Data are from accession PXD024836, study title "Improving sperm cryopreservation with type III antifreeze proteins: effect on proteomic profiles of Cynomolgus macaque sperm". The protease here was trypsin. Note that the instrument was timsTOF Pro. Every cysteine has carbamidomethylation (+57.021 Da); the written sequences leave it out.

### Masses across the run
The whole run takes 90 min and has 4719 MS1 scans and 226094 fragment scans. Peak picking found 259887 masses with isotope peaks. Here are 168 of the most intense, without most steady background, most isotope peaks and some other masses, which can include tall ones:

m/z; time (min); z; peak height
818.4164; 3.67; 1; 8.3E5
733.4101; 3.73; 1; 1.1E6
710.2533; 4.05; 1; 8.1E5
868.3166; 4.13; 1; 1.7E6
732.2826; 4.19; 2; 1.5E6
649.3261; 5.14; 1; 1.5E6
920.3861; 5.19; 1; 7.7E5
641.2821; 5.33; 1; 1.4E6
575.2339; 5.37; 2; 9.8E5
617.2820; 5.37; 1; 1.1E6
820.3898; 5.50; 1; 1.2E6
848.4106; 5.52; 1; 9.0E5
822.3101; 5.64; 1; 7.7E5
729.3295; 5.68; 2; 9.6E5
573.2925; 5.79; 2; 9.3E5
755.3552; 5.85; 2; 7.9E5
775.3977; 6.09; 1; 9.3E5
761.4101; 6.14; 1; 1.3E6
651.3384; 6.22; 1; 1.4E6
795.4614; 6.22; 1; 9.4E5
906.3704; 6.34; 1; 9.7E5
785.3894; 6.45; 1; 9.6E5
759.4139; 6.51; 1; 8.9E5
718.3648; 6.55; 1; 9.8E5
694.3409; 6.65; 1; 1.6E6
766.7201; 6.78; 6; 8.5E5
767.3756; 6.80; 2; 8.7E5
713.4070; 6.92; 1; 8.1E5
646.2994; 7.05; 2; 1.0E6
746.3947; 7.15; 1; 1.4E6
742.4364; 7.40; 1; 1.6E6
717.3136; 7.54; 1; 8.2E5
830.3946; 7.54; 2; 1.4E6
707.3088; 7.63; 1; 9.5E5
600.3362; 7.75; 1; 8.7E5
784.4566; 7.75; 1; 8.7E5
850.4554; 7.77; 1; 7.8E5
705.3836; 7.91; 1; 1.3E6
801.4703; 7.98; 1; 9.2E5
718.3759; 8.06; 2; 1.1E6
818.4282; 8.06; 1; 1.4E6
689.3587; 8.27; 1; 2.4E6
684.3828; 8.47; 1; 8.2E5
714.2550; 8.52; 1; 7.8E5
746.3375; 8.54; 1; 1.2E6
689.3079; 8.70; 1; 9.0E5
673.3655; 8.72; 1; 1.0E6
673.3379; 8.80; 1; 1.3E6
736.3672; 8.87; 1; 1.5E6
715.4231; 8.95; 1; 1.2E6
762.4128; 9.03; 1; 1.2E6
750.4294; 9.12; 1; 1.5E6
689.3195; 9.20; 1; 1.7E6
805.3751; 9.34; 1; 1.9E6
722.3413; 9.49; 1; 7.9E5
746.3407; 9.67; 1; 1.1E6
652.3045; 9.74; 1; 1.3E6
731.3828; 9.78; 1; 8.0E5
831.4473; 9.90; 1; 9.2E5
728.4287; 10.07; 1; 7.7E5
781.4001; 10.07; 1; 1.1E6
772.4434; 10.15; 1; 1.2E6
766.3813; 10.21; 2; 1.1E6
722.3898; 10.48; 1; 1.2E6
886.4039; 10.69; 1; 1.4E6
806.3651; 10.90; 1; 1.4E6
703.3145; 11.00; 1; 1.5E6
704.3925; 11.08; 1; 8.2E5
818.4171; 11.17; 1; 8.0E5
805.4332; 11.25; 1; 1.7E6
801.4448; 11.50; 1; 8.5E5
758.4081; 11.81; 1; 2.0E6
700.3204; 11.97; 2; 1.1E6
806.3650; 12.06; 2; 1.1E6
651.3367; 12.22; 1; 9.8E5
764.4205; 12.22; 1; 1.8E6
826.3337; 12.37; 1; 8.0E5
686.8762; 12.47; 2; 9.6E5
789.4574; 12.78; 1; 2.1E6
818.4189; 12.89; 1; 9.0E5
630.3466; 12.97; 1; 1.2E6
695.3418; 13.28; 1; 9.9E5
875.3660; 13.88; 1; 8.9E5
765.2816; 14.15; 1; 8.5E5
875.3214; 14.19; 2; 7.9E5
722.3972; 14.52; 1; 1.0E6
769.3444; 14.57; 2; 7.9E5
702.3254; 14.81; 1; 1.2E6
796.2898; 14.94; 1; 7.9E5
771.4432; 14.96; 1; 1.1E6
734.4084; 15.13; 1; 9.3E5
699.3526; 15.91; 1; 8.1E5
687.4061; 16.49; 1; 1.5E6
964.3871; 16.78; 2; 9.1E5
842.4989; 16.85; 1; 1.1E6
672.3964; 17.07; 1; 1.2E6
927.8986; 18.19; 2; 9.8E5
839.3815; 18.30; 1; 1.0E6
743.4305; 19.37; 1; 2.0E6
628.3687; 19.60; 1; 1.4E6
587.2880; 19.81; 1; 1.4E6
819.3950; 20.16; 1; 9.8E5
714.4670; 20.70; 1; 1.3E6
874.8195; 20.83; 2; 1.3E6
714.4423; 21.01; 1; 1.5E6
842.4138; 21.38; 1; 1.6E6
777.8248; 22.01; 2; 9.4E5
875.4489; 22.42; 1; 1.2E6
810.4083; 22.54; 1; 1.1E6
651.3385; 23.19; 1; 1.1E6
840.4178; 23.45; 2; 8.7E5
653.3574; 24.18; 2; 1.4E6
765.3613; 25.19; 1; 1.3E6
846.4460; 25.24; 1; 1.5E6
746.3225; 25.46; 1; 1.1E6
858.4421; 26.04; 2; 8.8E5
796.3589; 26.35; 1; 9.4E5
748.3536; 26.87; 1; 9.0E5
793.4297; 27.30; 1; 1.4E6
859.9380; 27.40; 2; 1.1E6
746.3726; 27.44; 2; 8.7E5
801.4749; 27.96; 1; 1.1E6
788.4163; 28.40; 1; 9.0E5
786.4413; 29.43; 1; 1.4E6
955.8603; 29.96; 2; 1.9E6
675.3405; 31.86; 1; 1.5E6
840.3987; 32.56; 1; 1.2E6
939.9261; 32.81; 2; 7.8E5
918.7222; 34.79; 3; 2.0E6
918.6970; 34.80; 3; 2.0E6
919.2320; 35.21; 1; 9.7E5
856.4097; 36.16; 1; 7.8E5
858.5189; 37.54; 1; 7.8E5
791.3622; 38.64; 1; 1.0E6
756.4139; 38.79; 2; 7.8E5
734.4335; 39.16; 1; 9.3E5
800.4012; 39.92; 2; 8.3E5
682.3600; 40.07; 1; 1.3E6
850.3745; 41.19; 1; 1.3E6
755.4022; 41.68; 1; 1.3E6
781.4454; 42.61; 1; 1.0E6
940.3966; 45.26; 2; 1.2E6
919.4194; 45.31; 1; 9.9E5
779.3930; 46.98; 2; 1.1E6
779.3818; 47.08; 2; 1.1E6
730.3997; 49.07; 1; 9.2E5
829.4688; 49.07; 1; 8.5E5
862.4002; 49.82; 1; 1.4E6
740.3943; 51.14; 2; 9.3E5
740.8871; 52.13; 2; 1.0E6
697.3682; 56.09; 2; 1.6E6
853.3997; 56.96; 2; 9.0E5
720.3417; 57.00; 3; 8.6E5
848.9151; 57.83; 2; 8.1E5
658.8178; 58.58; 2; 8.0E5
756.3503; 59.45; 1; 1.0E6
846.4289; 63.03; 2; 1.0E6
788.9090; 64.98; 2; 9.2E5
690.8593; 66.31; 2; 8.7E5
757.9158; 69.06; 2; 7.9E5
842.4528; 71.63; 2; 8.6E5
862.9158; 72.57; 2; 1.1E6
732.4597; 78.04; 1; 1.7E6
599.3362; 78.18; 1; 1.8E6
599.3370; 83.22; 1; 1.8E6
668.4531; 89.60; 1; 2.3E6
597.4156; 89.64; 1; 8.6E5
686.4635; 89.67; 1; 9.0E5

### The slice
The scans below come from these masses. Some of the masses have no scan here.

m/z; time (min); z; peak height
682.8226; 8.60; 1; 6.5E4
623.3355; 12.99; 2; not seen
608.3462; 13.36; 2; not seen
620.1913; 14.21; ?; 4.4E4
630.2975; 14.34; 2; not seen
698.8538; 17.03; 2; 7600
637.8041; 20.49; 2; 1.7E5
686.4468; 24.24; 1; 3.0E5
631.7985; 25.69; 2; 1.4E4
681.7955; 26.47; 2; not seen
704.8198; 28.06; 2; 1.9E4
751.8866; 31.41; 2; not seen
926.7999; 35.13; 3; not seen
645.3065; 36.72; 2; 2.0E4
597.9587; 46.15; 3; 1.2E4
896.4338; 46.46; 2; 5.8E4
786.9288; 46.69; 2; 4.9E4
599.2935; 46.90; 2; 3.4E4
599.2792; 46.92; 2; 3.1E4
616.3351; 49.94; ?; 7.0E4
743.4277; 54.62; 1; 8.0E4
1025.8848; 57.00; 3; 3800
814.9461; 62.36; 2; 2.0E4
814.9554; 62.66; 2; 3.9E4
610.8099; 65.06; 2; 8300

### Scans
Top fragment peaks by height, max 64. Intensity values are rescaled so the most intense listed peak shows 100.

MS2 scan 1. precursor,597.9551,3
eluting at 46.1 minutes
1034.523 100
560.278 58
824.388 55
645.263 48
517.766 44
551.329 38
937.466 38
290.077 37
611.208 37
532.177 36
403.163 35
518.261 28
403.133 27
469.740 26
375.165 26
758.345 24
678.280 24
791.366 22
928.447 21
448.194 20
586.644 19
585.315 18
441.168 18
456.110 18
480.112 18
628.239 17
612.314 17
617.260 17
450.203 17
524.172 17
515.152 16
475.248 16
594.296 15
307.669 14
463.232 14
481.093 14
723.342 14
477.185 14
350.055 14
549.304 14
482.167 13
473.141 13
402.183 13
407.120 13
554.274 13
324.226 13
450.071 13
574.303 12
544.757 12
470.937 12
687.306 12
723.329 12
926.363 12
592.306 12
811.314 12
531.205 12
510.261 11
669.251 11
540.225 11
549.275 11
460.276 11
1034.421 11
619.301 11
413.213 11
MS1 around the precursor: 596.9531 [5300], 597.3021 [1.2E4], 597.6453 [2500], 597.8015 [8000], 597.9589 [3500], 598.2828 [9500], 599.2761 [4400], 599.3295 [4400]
Hits:
* NQCELLPLTYHFEK - 99%
Ions assigned: 1034.523 (y8), 560.278 (y4), 824.388 (y6), 645.263 (b5), 517.766 (y8(2+)), 937.466 (y7), 532.177 (b4), 403.163 (int. CEL), 403.133 (b3), 758.345 (b6), 448.194 (int. YHF), 628.239 (b5-NH3), 612.314 (int. PLTYH), 515.152 (b4-NH3), 475.248 (int. PLTY), 723.342 (y5), 324.226 (int. LLP), 574.303 (y9(2+))

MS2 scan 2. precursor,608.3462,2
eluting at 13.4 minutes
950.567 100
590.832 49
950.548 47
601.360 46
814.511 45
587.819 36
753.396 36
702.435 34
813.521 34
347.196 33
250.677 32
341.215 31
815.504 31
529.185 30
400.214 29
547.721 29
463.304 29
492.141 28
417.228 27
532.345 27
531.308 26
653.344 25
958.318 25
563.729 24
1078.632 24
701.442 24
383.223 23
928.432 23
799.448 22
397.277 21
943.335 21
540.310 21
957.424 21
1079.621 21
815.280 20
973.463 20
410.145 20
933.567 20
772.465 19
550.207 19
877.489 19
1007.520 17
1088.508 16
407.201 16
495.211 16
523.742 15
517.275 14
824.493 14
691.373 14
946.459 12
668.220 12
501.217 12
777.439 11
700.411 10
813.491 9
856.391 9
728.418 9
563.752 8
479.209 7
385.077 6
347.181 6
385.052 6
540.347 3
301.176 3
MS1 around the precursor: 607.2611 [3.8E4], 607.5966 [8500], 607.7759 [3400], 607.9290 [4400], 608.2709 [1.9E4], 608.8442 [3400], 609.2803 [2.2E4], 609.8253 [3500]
Hits:
* HQHLVLALER - 80%
* anything else - 20%
Ions assigned: 950.567 (y8), 601.360 (y5), 813.521 (y7), 400.214 (y3-NH3), 531.308 (y9-NH3(2+)), 1078.632 (y9), 799.448 (b7), 397.277 (int. LVLA), 933.567 (y8-NH3), 728.418 (b6)

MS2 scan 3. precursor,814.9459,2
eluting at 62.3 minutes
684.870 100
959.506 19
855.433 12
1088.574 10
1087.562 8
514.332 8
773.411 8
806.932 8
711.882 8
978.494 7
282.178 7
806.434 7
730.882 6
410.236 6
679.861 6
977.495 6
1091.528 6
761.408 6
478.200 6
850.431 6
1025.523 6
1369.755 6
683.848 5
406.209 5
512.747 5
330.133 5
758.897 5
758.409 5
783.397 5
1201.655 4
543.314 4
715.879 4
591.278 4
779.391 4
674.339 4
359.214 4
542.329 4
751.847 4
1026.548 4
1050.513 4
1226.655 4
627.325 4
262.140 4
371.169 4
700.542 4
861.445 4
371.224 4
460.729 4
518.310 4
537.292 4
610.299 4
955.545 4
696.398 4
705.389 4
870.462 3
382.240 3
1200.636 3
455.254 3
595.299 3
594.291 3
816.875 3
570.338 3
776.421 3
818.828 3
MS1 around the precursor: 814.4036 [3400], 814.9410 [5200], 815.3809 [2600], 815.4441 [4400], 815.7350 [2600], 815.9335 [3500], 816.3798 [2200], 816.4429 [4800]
Hits:
* LFPALQSVVNQAVDK - 99%
Ions assigned: 684.870 (y13(2+)), 959.506 (y9), 855.433 (y8-NH3), 1088.574 (y10 13C), 1087.562 (y10), 514.332 (a5), 773.411 (y7), 806.932 (prec-NH3(2+) 13C), 282.178 (int. PAL), 806.434 (prec-NH3(2+)), 410.236 (int. PALQ), 758.409 (y14(2+)), 674.339 (y6), 542.329 (b5), 262.140 (y2), 955.545 (b9), 1200.636 (y11)

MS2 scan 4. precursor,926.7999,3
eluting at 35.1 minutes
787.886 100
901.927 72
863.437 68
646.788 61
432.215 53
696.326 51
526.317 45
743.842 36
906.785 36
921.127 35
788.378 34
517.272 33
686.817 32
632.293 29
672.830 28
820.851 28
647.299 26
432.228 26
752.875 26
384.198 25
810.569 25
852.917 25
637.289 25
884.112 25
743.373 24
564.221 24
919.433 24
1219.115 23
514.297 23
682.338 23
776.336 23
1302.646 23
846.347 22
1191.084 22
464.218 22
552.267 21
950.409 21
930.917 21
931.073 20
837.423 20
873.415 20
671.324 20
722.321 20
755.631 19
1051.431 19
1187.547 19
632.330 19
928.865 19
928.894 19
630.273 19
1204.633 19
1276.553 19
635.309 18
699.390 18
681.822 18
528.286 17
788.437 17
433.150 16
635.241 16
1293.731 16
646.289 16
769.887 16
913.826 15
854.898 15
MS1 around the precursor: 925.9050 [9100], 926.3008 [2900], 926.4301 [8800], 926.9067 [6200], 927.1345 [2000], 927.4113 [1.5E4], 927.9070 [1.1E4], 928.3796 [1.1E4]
Hits:
* AGTLSTTGHSTNYVIAVEIPTHQPQR - 90%
Ions assigned: 787.886 (b16(2+)), 901.927 (b18(2+)), 863.437 (y7), 743.842 (b15-NH3(2+)), 921.127 (prec-NH3(3+)), 686.817 (b14-H2O(2+)), 432.228 (y7(2+)), 637.289 (b13-H2O(2+)), 884.112 (y24(3+)), 743.373 (b15-H2O(2+)), 1302.646 (b25(2+)), 464.218 (int. PTHQ), 837.423 (b17(2+)), 671.324 (b8-H2O), 632.330 (b7), 1204.633 (y10), 528.286 (y4), 646.289 (b13(2+))

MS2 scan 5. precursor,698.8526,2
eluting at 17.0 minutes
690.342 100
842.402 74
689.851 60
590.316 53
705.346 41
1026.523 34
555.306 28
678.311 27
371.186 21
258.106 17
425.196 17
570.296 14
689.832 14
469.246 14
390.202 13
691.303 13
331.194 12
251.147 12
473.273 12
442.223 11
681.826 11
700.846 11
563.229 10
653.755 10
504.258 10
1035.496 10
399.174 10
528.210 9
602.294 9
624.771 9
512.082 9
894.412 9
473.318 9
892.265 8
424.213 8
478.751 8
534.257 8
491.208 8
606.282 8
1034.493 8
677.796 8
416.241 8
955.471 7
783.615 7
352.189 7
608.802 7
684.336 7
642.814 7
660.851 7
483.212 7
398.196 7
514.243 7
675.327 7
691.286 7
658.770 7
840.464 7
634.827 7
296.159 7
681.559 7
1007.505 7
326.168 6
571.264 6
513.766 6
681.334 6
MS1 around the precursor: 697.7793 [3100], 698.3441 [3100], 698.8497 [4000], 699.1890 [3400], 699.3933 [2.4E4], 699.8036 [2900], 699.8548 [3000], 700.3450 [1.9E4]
Hits:
* QELAIHDSLTNR - 99%
Ions assigned: 690.342 (prec-NH3(2+)), 842.402 (y7), 689.851 (prec-H2O(2+)), 590.316 (y5), 705.346 (y6), 1026.523 (y9), 555.306 (b5), 371.186 (b3), 258.106 (b2), 425.196 (b4-NH3), 570.296 (y10(2+)), 469.246 (y8-H2O(2+)), 390.202 (y3), 251.147 (int. IH), 442.223 (b4), 504.258 (b9(2+)), 894.412 (b8), 424.213 (b4-H2O), 955.471 (y8), 675.327 (b6-NH3), 634.827 (y11(2+)), 1007.505 (b9), 513.766 (y9(2+))

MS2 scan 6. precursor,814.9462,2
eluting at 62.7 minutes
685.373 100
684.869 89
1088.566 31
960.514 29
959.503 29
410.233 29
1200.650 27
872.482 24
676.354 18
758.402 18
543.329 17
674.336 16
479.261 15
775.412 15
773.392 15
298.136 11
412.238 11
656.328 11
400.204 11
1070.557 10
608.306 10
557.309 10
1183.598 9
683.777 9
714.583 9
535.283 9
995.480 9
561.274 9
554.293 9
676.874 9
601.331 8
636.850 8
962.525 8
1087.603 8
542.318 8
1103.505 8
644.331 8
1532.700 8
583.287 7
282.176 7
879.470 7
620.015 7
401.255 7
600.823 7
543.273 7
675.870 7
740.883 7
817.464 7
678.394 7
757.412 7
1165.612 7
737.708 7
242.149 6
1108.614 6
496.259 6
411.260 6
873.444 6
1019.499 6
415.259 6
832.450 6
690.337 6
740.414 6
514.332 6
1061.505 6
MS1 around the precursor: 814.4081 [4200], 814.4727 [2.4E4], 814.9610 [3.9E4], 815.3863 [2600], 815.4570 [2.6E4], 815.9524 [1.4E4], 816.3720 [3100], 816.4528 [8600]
The same precursor as scan 3 and at about the same time. Shared peaks include scan 3's b5, y6, y9, y11, y13(2+) and y14(2+).
Hits:
* LFPALQSVVNQAVDK - 90%
Ions assigned: 685.373 (y13(2+) 13C), 684.869 (y13(2+)), 960.514 (y9 13C), 959.503 (y9), 410.233 (int. PALQ), 1200.650 (y11), 872.482 (y8), 676.354 (y13-NH3(2+)), 758.402 (y14(2+)), 674.336 (y6), 773.392 (y7), 656.328 (y6-H2O), 1183.598 (y11-NH3), 535.283 (y10-H2O(2+)), 542.318 (b5), 282.176 (int. PAL), 600.823 (y11(2+)), 543.273 (y5-NH3), 675.870 (y13-H2O(2+)), 757.412 (b7), 514.332 (a5)

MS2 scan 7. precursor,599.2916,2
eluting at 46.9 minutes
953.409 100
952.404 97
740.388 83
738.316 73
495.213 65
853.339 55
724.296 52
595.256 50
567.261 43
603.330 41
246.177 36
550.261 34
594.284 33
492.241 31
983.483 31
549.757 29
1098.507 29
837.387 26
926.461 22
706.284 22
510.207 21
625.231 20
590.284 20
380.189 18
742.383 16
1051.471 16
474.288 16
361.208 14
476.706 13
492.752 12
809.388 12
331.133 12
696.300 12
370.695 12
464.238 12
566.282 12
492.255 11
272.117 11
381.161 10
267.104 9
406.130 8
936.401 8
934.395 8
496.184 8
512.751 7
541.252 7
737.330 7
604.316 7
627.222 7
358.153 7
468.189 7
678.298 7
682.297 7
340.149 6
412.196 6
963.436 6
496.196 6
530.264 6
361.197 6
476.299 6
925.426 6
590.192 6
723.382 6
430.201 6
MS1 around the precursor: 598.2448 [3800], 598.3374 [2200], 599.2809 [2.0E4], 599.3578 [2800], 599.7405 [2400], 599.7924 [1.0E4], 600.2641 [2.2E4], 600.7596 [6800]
Hits:
* VDGWHEIDVK - 99%
Ions assigned: 953.409 (b8 13C), 952.404 (b8), 740.388 (y6), 495.213 (int. HEID), 724.296 (b6), 595.256 (b5), 567.261 (a5), 603.330 (y5), 246.177 (y2), 550.261 (y9(2+) 13C), 492.241 (y8(2+)), 983.483 (y8), 549.757 (y9(2+)), 1098.507 (y9), 837.387 (b7), 926.461 (y7), 706.284 (b6-H2O), 510.207 (int. GWHE), 590.284 (prec-H2O(2+)), 380.189 (int. HEI), 1051.471 (b9), 474.288 (y4), 361.208 (y3), 476.706 (b8(2+)), 809.388 (a7), 696.300 (a6), 370.695 (y6(2+)), 272.117 (b3), 381.161 (int. GWH), 267.104 (int. HE), 934.395 (b8-H2O), 541.252 (y9-NH3(2+))

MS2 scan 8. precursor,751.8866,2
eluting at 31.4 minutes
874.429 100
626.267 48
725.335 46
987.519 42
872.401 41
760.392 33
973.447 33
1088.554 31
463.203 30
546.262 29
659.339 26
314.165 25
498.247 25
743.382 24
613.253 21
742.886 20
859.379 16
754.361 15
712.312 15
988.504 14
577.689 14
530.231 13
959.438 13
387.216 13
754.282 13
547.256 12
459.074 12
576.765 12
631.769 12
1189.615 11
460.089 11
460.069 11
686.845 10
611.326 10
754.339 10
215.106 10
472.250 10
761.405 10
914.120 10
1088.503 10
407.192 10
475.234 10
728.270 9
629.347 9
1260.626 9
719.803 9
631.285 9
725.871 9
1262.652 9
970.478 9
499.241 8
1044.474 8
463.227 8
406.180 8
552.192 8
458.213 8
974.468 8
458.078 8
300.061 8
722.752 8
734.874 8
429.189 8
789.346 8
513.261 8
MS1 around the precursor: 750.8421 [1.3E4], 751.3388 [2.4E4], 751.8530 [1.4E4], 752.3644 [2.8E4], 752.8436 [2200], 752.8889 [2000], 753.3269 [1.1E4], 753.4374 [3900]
Hits:
* IEATTLNTLADANR - 99%
Ions assigned: 874.429 (y8), 987.519 (y9), 760.392 (y7), 1088.554 (y10), 546.262 (y5), 659.339 (y6), 314.165 (b3), 498.247 (b5-H2O), 743.382 (b7), 742.886 (prec-H2O(2+)), 1189.615 (y11), 686.845 (y13-NH3(2+)), 611.326 (b6-H2O), 475.234 (y4), 629.347 (b6), 1260.626 (y12), 970.478 (y9-NH3)

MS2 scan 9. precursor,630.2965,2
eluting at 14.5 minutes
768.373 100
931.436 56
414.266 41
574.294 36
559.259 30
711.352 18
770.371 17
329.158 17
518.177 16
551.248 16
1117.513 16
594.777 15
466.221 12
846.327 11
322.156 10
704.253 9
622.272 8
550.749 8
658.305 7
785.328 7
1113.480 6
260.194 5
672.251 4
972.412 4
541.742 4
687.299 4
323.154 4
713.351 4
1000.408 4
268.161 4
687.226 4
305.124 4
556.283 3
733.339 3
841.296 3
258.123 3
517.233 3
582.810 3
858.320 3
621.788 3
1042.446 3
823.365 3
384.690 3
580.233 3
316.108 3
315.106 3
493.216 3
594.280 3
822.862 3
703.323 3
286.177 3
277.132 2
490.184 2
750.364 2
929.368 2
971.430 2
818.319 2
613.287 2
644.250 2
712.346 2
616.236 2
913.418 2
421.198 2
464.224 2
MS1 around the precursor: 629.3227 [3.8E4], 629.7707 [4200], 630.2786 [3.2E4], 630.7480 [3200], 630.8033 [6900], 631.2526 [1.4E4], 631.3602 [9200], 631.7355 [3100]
Hits:
* AAWYGHCPGLK - 99%
Ions assigned: 768.373 (y7), 931.436 (y8), 414.266 (y4), 574.294 (y5), 559.259 (y9(2+)), 711.352 (y6), 329.158 (b3), 518.177 (int. YGHC), 1117.513 (y9), 594.777 (y10(2+)), 466.221 (y8(2+)), 846.327 (b7), 550.749 (y9-NH3(2+)), 1113.480 (b10), 260.194 (y2), 268.161 (int. PGL), 258.123 (int. AW), 621.788 (prec-NH3(2+)), 384.690 (y7(2+)), 315.106 (int. CPG)

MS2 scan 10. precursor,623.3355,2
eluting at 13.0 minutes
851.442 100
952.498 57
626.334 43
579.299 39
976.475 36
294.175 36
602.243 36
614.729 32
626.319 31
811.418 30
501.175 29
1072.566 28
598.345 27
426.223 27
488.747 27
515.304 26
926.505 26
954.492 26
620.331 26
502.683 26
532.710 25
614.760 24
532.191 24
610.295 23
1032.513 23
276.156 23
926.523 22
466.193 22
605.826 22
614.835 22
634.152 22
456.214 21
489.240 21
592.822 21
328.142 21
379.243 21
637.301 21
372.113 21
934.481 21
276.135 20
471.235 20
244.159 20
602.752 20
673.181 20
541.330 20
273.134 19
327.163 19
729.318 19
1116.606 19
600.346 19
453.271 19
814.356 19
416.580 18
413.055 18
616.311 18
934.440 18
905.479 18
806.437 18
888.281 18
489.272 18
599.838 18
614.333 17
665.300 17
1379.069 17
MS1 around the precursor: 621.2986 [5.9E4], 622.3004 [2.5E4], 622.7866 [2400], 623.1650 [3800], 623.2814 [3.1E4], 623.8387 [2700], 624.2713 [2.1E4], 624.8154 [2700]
Hits:
* LRPVCPAGTFK - 90%
Ions assigned: 851.442 (b8), 626.334 (b5), 976.475 (y9), 294.175 (y2), 426.223 (b8(2+)), 488.747 (y9(2+)), 620.331 (y6), 614.835 (prec-H2O(2+) 13C), 934.481 (b9-H2O), 327.163 (int. PAGT), 614.333 (prec-H2O(2+))

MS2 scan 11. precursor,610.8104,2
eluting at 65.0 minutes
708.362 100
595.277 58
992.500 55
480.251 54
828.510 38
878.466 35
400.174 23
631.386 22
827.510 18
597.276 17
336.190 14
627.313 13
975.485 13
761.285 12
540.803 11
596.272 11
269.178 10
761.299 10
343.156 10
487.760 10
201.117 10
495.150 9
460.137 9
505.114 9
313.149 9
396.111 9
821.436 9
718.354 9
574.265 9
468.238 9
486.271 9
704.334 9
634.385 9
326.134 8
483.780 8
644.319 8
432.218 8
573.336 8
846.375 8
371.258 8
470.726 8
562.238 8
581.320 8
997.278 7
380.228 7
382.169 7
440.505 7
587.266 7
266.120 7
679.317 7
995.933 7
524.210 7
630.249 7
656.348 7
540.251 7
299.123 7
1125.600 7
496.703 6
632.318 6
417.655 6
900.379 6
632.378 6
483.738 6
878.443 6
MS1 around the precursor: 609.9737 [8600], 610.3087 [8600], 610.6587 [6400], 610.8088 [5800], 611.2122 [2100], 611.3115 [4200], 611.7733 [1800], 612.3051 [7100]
Hits:
* DINGLIDAFSR - 99%
Ions assigned: 708.362 (y6), 595.277 (y5), 992.500 (y9), 480.251 (y4), 878.466 (y8), 400.174 (b4), 975.485 (y9-NH3), 343.156 (b3), 487.760 (y9-H2O(2+)), 821.436 (y7), 326.134 (b3-NH3), 382.169 (b4-H2O)

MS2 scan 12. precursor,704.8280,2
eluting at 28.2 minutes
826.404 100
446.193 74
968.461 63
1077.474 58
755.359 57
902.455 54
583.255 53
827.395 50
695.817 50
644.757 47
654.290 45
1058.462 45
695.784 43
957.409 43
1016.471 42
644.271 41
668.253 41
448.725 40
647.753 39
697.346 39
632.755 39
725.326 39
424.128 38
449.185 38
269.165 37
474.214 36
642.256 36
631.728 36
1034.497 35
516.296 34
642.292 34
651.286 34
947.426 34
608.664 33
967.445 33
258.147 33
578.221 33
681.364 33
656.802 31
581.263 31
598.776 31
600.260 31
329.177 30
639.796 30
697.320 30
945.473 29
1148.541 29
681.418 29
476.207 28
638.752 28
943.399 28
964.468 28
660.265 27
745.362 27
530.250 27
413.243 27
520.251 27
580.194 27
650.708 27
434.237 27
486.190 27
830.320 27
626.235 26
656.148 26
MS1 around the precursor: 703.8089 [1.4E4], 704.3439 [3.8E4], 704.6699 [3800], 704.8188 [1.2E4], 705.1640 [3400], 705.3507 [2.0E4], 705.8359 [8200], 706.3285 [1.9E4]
Hits:
* PYNAHAASYTWK - 99%
Ions assigned: 826.404 (y7), 446.193 (b4), 755.359 (y6), 583.255 (b5), 695.817 (prec-H2O(2+)), 654.290 (b6), 1058.462 (b10-H2O), 957.409 (b9-H2O), 1016.471 (y9-H2O), 725.326 (b7), 1034.497 (y9), 1148.541 (y10), 434.237 (y3)

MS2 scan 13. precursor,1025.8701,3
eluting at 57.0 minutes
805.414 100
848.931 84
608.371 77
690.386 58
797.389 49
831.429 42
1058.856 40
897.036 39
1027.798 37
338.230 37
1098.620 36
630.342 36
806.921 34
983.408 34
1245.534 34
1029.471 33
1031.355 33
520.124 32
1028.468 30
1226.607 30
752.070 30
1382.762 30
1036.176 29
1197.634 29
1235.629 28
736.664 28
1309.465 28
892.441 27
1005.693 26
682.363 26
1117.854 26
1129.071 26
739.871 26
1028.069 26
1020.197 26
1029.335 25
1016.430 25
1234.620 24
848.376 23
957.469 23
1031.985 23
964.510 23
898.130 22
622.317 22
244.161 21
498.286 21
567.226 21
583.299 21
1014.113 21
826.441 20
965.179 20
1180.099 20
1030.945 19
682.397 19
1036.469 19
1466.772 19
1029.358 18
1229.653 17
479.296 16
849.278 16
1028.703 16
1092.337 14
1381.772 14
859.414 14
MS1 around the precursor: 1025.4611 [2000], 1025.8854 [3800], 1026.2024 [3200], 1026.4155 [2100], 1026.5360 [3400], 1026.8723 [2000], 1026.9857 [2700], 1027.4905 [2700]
Hits:
* PSPSTLVDKDQSLQLSPGQYNVLPAPVPK - 70%
* anything else - 30%
Ions assigned: 805.414 (b15(2+)), 848.931 (b16(2+)), 608.371 (y6), 690.386 (y13(2+)), 797.389 (b8), 1197.634 (y22(2+)), 682.363 (b7), 739.871 (b14-H2O(2+)), 1020.197 (prec-NH3(3+)), 1234.620 (b23(2+)), 964.510 (y27(3+)), 244.161 (y2), 498.286 (int. PSTLV), 583.299 (b6), 1466.772 (y14)

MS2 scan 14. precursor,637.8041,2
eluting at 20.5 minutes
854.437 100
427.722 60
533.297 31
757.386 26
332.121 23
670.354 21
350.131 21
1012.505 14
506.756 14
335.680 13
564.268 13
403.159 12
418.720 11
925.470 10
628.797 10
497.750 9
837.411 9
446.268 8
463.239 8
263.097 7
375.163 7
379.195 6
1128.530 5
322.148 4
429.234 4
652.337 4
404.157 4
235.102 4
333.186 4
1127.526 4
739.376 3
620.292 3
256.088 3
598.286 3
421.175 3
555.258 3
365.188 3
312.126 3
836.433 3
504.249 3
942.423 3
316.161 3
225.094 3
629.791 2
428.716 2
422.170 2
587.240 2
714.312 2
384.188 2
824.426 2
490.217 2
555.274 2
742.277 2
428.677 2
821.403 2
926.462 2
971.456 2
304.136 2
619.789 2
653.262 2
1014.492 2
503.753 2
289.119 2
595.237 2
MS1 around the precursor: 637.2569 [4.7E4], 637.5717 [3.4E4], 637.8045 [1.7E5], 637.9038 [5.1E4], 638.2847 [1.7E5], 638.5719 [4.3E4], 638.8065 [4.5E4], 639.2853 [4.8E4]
Hits:
* FDSAPSHSISAR - 99%
Ions assigned: 854.437 (y8), 427.722 (y8(2+)), 533.297 (y5), 757.386 (y7), 332.121 (b3-H2O), 670.354 (y6), 350.131 (b3), 1012.505 (y10), 506.756 (y10(2+)), 335.680 (y6(2+)), 564.268 (y11(2+)), 403.159 (b4-H2O), 418.720 (y8-H2O(2+)), 925.470 (y9), 628.797 (prec-H2O(2+)), 497.750 (y10-H2O(2+)), 837.411 (y8-NH3), 446.268 (y4), 463.239 (y9(2+)), 263.097 (b2), 379.195 (y7(2+)), 322.148 (int. PSH), 652.337 (y6-H2O), 235.102 (a2), 333.186 (y3), 1127.526 (y11), 739.376 (y7-H2O), 555.258 (y11-H2O(2+)), 312.126 (int. SHS), 836.433 (y8-H2O), 942.423 (b9), 316.161 (y3-NH3), 225.094 (int. SH), 587.240 (b6-H2O), 304.136 (int. PSH-H2O)

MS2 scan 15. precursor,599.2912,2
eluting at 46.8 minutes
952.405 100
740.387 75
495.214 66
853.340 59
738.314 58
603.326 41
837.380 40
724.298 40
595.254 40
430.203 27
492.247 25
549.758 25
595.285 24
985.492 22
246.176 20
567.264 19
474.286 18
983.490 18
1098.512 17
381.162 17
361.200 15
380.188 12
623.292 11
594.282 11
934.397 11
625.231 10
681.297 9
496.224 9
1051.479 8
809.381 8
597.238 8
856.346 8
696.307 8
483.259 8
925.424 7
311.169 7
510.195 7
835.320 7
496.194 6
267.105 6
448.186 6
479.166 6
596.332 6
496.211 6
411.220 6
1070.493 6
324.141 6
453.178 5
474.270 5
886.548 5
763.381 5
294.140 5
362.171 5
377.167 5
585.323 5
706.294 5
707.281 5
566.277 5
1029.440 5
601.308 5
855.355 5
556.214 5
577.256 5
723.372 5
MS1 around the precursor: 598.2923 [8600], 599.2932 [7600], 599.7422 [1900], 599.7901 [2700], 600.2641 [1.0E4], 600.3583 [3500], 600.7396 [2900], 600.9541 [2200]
Same precursor as scan 7 and at about the same time. Recurring here: that scan's y3, y4, y5, y6, y8, y8(2+), y9 and y9(2+).
Hits:
* VDGWHEIDVK - 99%
Ions assigned: 952.405 (b8), 740.387 (y6), 495.214 (int. HEID), 603.326 (y5), 837.380 (b7), 724.298 (b6), 595.254 (b5), 492.247 (y8(2+)), 549.758 (y9(2+)), 246.176 (y2), 567.264 (a5), 474.286 (y4), 983.490 (y8), 1098.512 (y9), 381.162 (int. GWH), 361.200 (y3), 380.188 (int. HEI), 934.397 (b8-H2O), 1051.479 (b9), 809.381 (a7), 696.307 (a6), 267.105 (int. HE), 324.141 (int. WH), 585.323 (y5-H2O), 706.294 (b6-H2O)

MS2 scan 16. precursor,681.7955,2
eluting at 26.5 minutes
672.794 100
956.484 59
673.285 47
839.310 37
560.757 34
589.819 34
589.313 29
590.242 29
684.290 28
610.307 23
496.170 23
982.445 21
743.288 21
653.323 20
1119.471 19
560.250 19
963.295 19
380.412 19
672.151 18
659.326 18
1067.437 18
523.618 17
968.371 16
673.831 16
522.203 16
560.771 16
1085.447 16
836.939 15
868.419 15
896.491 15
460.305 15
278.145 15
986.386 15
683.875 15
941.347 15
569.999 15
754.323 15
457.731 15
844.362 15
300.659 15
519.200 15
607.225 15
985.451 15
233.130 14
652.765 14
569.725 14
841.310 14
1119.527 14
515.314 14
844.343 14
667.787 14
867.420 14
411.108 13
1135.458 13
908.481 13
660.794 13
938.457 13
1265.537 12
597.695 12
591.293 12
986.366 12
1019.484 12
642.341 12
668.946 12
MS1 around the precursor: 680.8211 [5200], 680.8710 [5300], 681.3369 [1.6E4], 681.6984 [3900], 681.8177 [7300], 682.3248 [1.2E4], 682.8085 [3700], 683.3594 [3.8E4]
Hits:
* ENHDIDDFVMK - 99%
Ions assigned: 672.794 (prec-H2O(2+)), 673.285 (prec-NH3(2+)), 839.310 (b7), 496.170 (b4), 982.445 (y8), 560.250 (y9(2+)), 1067.437 (b9-H2O), 968.371 (b8-H2O), 1085.447 (b9), 986.386 (b8), 754.323 (y6), 1119.527 (y9), 867.420 (y7)

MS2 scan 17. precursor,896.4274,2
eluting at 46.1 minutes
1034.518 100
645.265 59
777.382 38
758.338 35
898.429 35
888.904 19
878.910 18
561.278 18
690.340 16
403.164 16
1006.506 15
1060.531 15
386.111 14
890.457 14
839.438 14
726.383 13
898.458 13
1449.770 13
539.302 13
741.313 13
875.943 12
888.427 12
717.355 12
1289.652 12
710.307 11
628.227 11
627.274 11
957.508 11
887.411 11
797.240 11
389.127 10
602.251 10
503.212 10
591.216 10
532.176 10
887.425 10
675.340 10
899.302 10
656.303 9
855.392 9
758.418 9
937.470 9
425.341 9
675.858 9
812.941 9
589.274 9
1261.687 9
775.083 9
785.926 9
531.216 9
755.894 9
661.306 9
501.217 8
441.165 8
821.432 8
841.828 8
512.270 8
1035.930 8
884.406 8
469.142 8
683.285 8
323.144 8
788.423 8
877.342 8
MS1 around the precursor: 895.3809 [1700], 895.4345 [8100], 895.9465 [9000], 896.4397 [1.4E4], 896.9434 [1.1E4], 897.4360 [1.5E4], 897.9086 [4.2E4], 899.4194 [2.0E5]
Same neutral mass as scan 1, in a different charge state and at about the same time. The peaks in common include scan 1's b4, b5, b6, y7 and y8.
Hits:
* NQCELLPLTYHFEK - 90%
Ions assigned: 1034.518 (y8), 645.265 (b5), 758.338 (b6), 386.111 (b3-NH3), 741.313 (b6-NH3), 628.227 (b5-NH3), 532.176 (b4), 887.425 (prec-H2O(2+)), 855.392 (b7), 937.470 (y7), 531.216 (int. QCEL)

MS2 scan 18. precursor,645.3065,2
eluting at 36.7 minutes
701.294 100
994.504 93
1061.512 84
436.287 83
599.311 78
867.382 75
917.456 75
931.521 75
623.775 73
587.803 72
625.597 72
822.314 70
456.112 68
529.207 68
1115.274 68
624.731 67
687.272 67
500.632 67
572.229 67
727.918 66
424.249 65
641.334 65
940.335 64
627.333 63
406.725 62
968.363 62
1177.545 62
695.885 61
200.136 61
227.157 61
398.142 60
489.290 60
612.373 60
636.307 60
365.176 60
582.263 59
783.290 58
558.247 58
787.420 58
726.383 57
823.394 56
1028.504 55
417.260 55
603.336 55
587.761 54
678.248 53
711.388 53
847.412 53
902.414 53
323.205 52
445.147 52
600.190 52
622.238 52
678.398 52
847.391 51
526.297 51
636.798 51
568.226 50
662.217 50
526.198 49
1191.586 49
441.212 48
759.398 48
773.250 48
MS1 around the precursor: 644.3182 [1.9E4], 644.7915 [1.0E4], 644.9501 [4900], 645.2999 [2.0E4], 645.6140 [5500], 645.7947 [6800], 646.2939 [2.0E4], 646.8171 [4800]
Hits: no reliable match

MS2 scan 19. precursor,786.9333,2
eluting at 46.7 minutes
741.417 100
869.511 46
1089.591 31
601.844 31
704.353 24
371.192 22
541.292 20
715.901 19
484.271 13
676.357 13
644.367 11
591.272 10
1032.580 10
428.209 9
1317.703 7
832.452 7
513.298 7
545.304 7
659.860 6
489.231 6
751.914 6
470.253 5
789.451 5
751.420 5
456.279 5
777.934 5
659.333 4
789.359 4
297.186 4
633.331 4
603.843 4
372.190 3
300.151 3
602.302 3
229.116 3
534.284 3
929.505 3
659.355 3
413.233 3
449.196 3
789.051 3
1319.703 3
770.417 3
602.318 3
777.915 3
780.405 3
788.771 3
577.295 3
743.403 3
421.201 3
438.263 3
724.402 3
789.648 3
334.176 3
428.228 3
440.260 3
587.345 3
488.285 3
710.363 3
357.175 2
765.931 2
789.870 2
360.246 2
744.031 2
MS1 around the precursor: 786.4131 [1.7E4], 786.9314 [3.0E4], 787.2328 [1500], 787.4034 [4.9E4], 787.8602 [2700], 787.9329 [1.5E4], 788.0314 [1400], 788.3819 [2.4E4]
Hits:
* AALDLGYKPGVEAIR - 99%
Ions assigned: 741.417 (y7), 869.511 (y8), 1089.591 (y10), 601.844 (y11(2+)), 704.353 (b7), 371.192 (b4), 541.292 (b6), 715.901 (y13(2+)), 484.271 (b5), 676.357 (a7), 644.367 (y6), 1032.580 (y9), 1317.703 (y12), 832.452 (b8), 513.298 (a6), 545.304 (y10(2+)), 751.420 (y14(2+)), 456.279 (a5), 777.934 (prec-H2O(2+)), 300.151 (int. ALD), 229.116 (int. LD), 534.284 (b11-H2O(2+)), 929.505 (b9), 659.355 (y12(2+)), 413.233 (int. ALDL), 449.196 (int. DLGY), 724.402 (y7-NH3), 334.176 (int. LGY), 587.345 (y5), 488.285 (y4), 357.175 (int. GVEA)

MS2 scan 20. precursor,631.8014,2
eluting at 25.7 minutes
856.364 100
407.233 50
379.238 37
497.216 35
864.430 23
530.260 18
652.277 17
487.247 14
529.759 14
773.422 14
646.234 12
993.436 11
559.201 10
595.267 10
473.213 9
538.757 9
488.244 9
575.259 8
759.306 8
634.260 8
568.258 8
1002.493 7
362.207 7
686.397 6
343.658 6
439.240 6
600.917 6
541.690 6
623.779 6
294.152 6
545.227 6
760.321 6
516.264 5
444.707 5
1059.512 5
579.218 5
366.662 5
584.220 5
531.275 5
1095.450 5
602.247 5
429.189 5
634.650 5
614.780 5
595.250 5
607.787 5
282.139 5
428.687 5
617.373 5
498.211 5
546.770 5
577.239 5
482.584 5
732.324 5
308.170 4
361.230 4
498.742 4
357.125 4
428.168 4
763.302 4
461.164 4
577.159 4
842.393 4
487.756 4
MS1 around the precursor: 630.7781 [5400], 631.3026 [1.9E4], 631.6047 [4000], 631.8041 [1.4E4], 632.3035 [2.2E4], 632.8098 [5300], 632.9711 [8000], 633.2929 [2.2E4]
Hits:
* LGVHPLSCHGW - 99%
Ions assigned: 856.364 (y7), 407.233 (b4), 497.216 (y8(2+)), 864.430 (b8), 530.260 (b10(2+) 13C), 652.277 (int. PLSCHG), 529.759 (b10(2+)), 646.234 (y5), 993.436 (y8), 559.201 (y4), 575.259 (y10(2+)), 759.306 (y6), 686.397 (b7-H2O), 294.152 (int. GVH), 429.189 (y7(2+) 13C), 428.687 (y7(2+)), 617.373 (b6), 498.211 (int. LSCH)

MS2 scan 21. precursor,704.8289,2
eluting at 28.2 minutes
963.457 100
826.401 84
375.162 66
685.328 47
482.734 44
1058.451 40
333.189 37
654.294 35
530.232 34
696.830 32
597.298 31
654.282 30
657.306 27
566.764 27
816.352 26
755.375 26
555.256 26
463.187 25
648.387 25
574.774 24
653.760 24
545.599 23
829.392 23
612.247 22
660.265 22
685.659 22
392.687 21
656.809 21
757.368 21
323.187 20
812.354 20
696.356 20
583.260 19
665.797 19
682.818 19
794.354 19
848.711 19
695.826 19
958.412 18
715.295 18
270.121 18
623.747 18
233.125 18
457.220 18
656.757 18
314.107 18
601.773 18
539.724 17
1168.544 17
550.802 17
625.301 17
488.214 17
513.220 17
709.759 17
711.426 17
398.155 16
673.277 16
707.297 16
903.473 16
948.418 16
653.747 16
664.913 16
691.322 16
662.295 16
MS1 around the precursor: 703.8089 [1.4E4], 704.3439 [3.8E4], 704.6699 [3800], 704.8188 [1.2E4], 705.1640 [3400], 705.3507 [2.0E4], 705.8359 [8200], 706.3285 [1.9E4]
The same precursor as scan 12 and at about the same time. Recurring here: that scan's b5, b6, y6 and y7.
Hits:
* PYNAHAASYTWK - 99%
Ions assigned: 963.457 (y8), 826.401 (y7), 375.162 (b3), 1058.451 (b10-H2O), 333.189 (y2), 654.294 (b6), 530.232 (b10-NH3(2+)), 597.298 (y4), 755.375 (y6), 574.774 (y10(2+)), 812.354 (b8), 583.260 (b5), 794.354 (b8-H2O), 695.826 (prec-H2O(2+)), 958.412 (b9-NH3), 233.125 (a2), 488.214 (b9(2+))

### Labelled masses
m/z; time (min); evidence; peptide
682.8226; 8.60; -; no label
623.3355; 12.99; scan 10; LRPVCPAGTFK
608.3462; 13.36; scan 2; HQHLVLALER (uncertain)
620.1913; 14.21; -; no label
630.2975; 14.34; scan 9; AAWYGHCPGLK
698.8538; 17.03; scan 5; QELAIHDSLTNR
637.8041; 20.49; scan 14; FDSAPSHSISAR
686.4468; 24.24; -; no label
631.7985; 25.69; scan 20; LGVHPLSCHGW
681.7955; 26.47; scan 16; ENHDIDDFVMK
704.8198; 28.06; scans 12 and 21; PYNAHAASYTWK
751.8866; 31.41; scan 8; IEATTLNTLADANR
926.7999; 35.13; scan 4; AGTLSTTGHSTNYVIAVEIPTHQPQR
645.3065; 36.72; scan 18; no label
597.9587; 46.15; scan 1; NQCELLPLTYHFEK
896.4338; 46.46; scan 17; NQCELLPLTYHFEK
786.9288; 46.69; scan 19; AALDLGYKPGVEAIR
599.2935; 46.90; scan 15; VDGWHEIDVK
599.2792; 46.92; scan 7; VDGWHEIDVK
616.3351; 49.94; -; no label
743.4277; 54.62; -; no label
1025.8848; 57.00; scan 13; PSPSTLVDKDQSLQLSPGQYNVLPAPVPK (uncertain)
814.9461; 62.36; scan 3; LFPALQSVVNQAVDK
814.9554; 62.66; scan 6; LFPALQSVVNQAVDK
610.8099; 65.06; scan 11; DINGLIDAFSR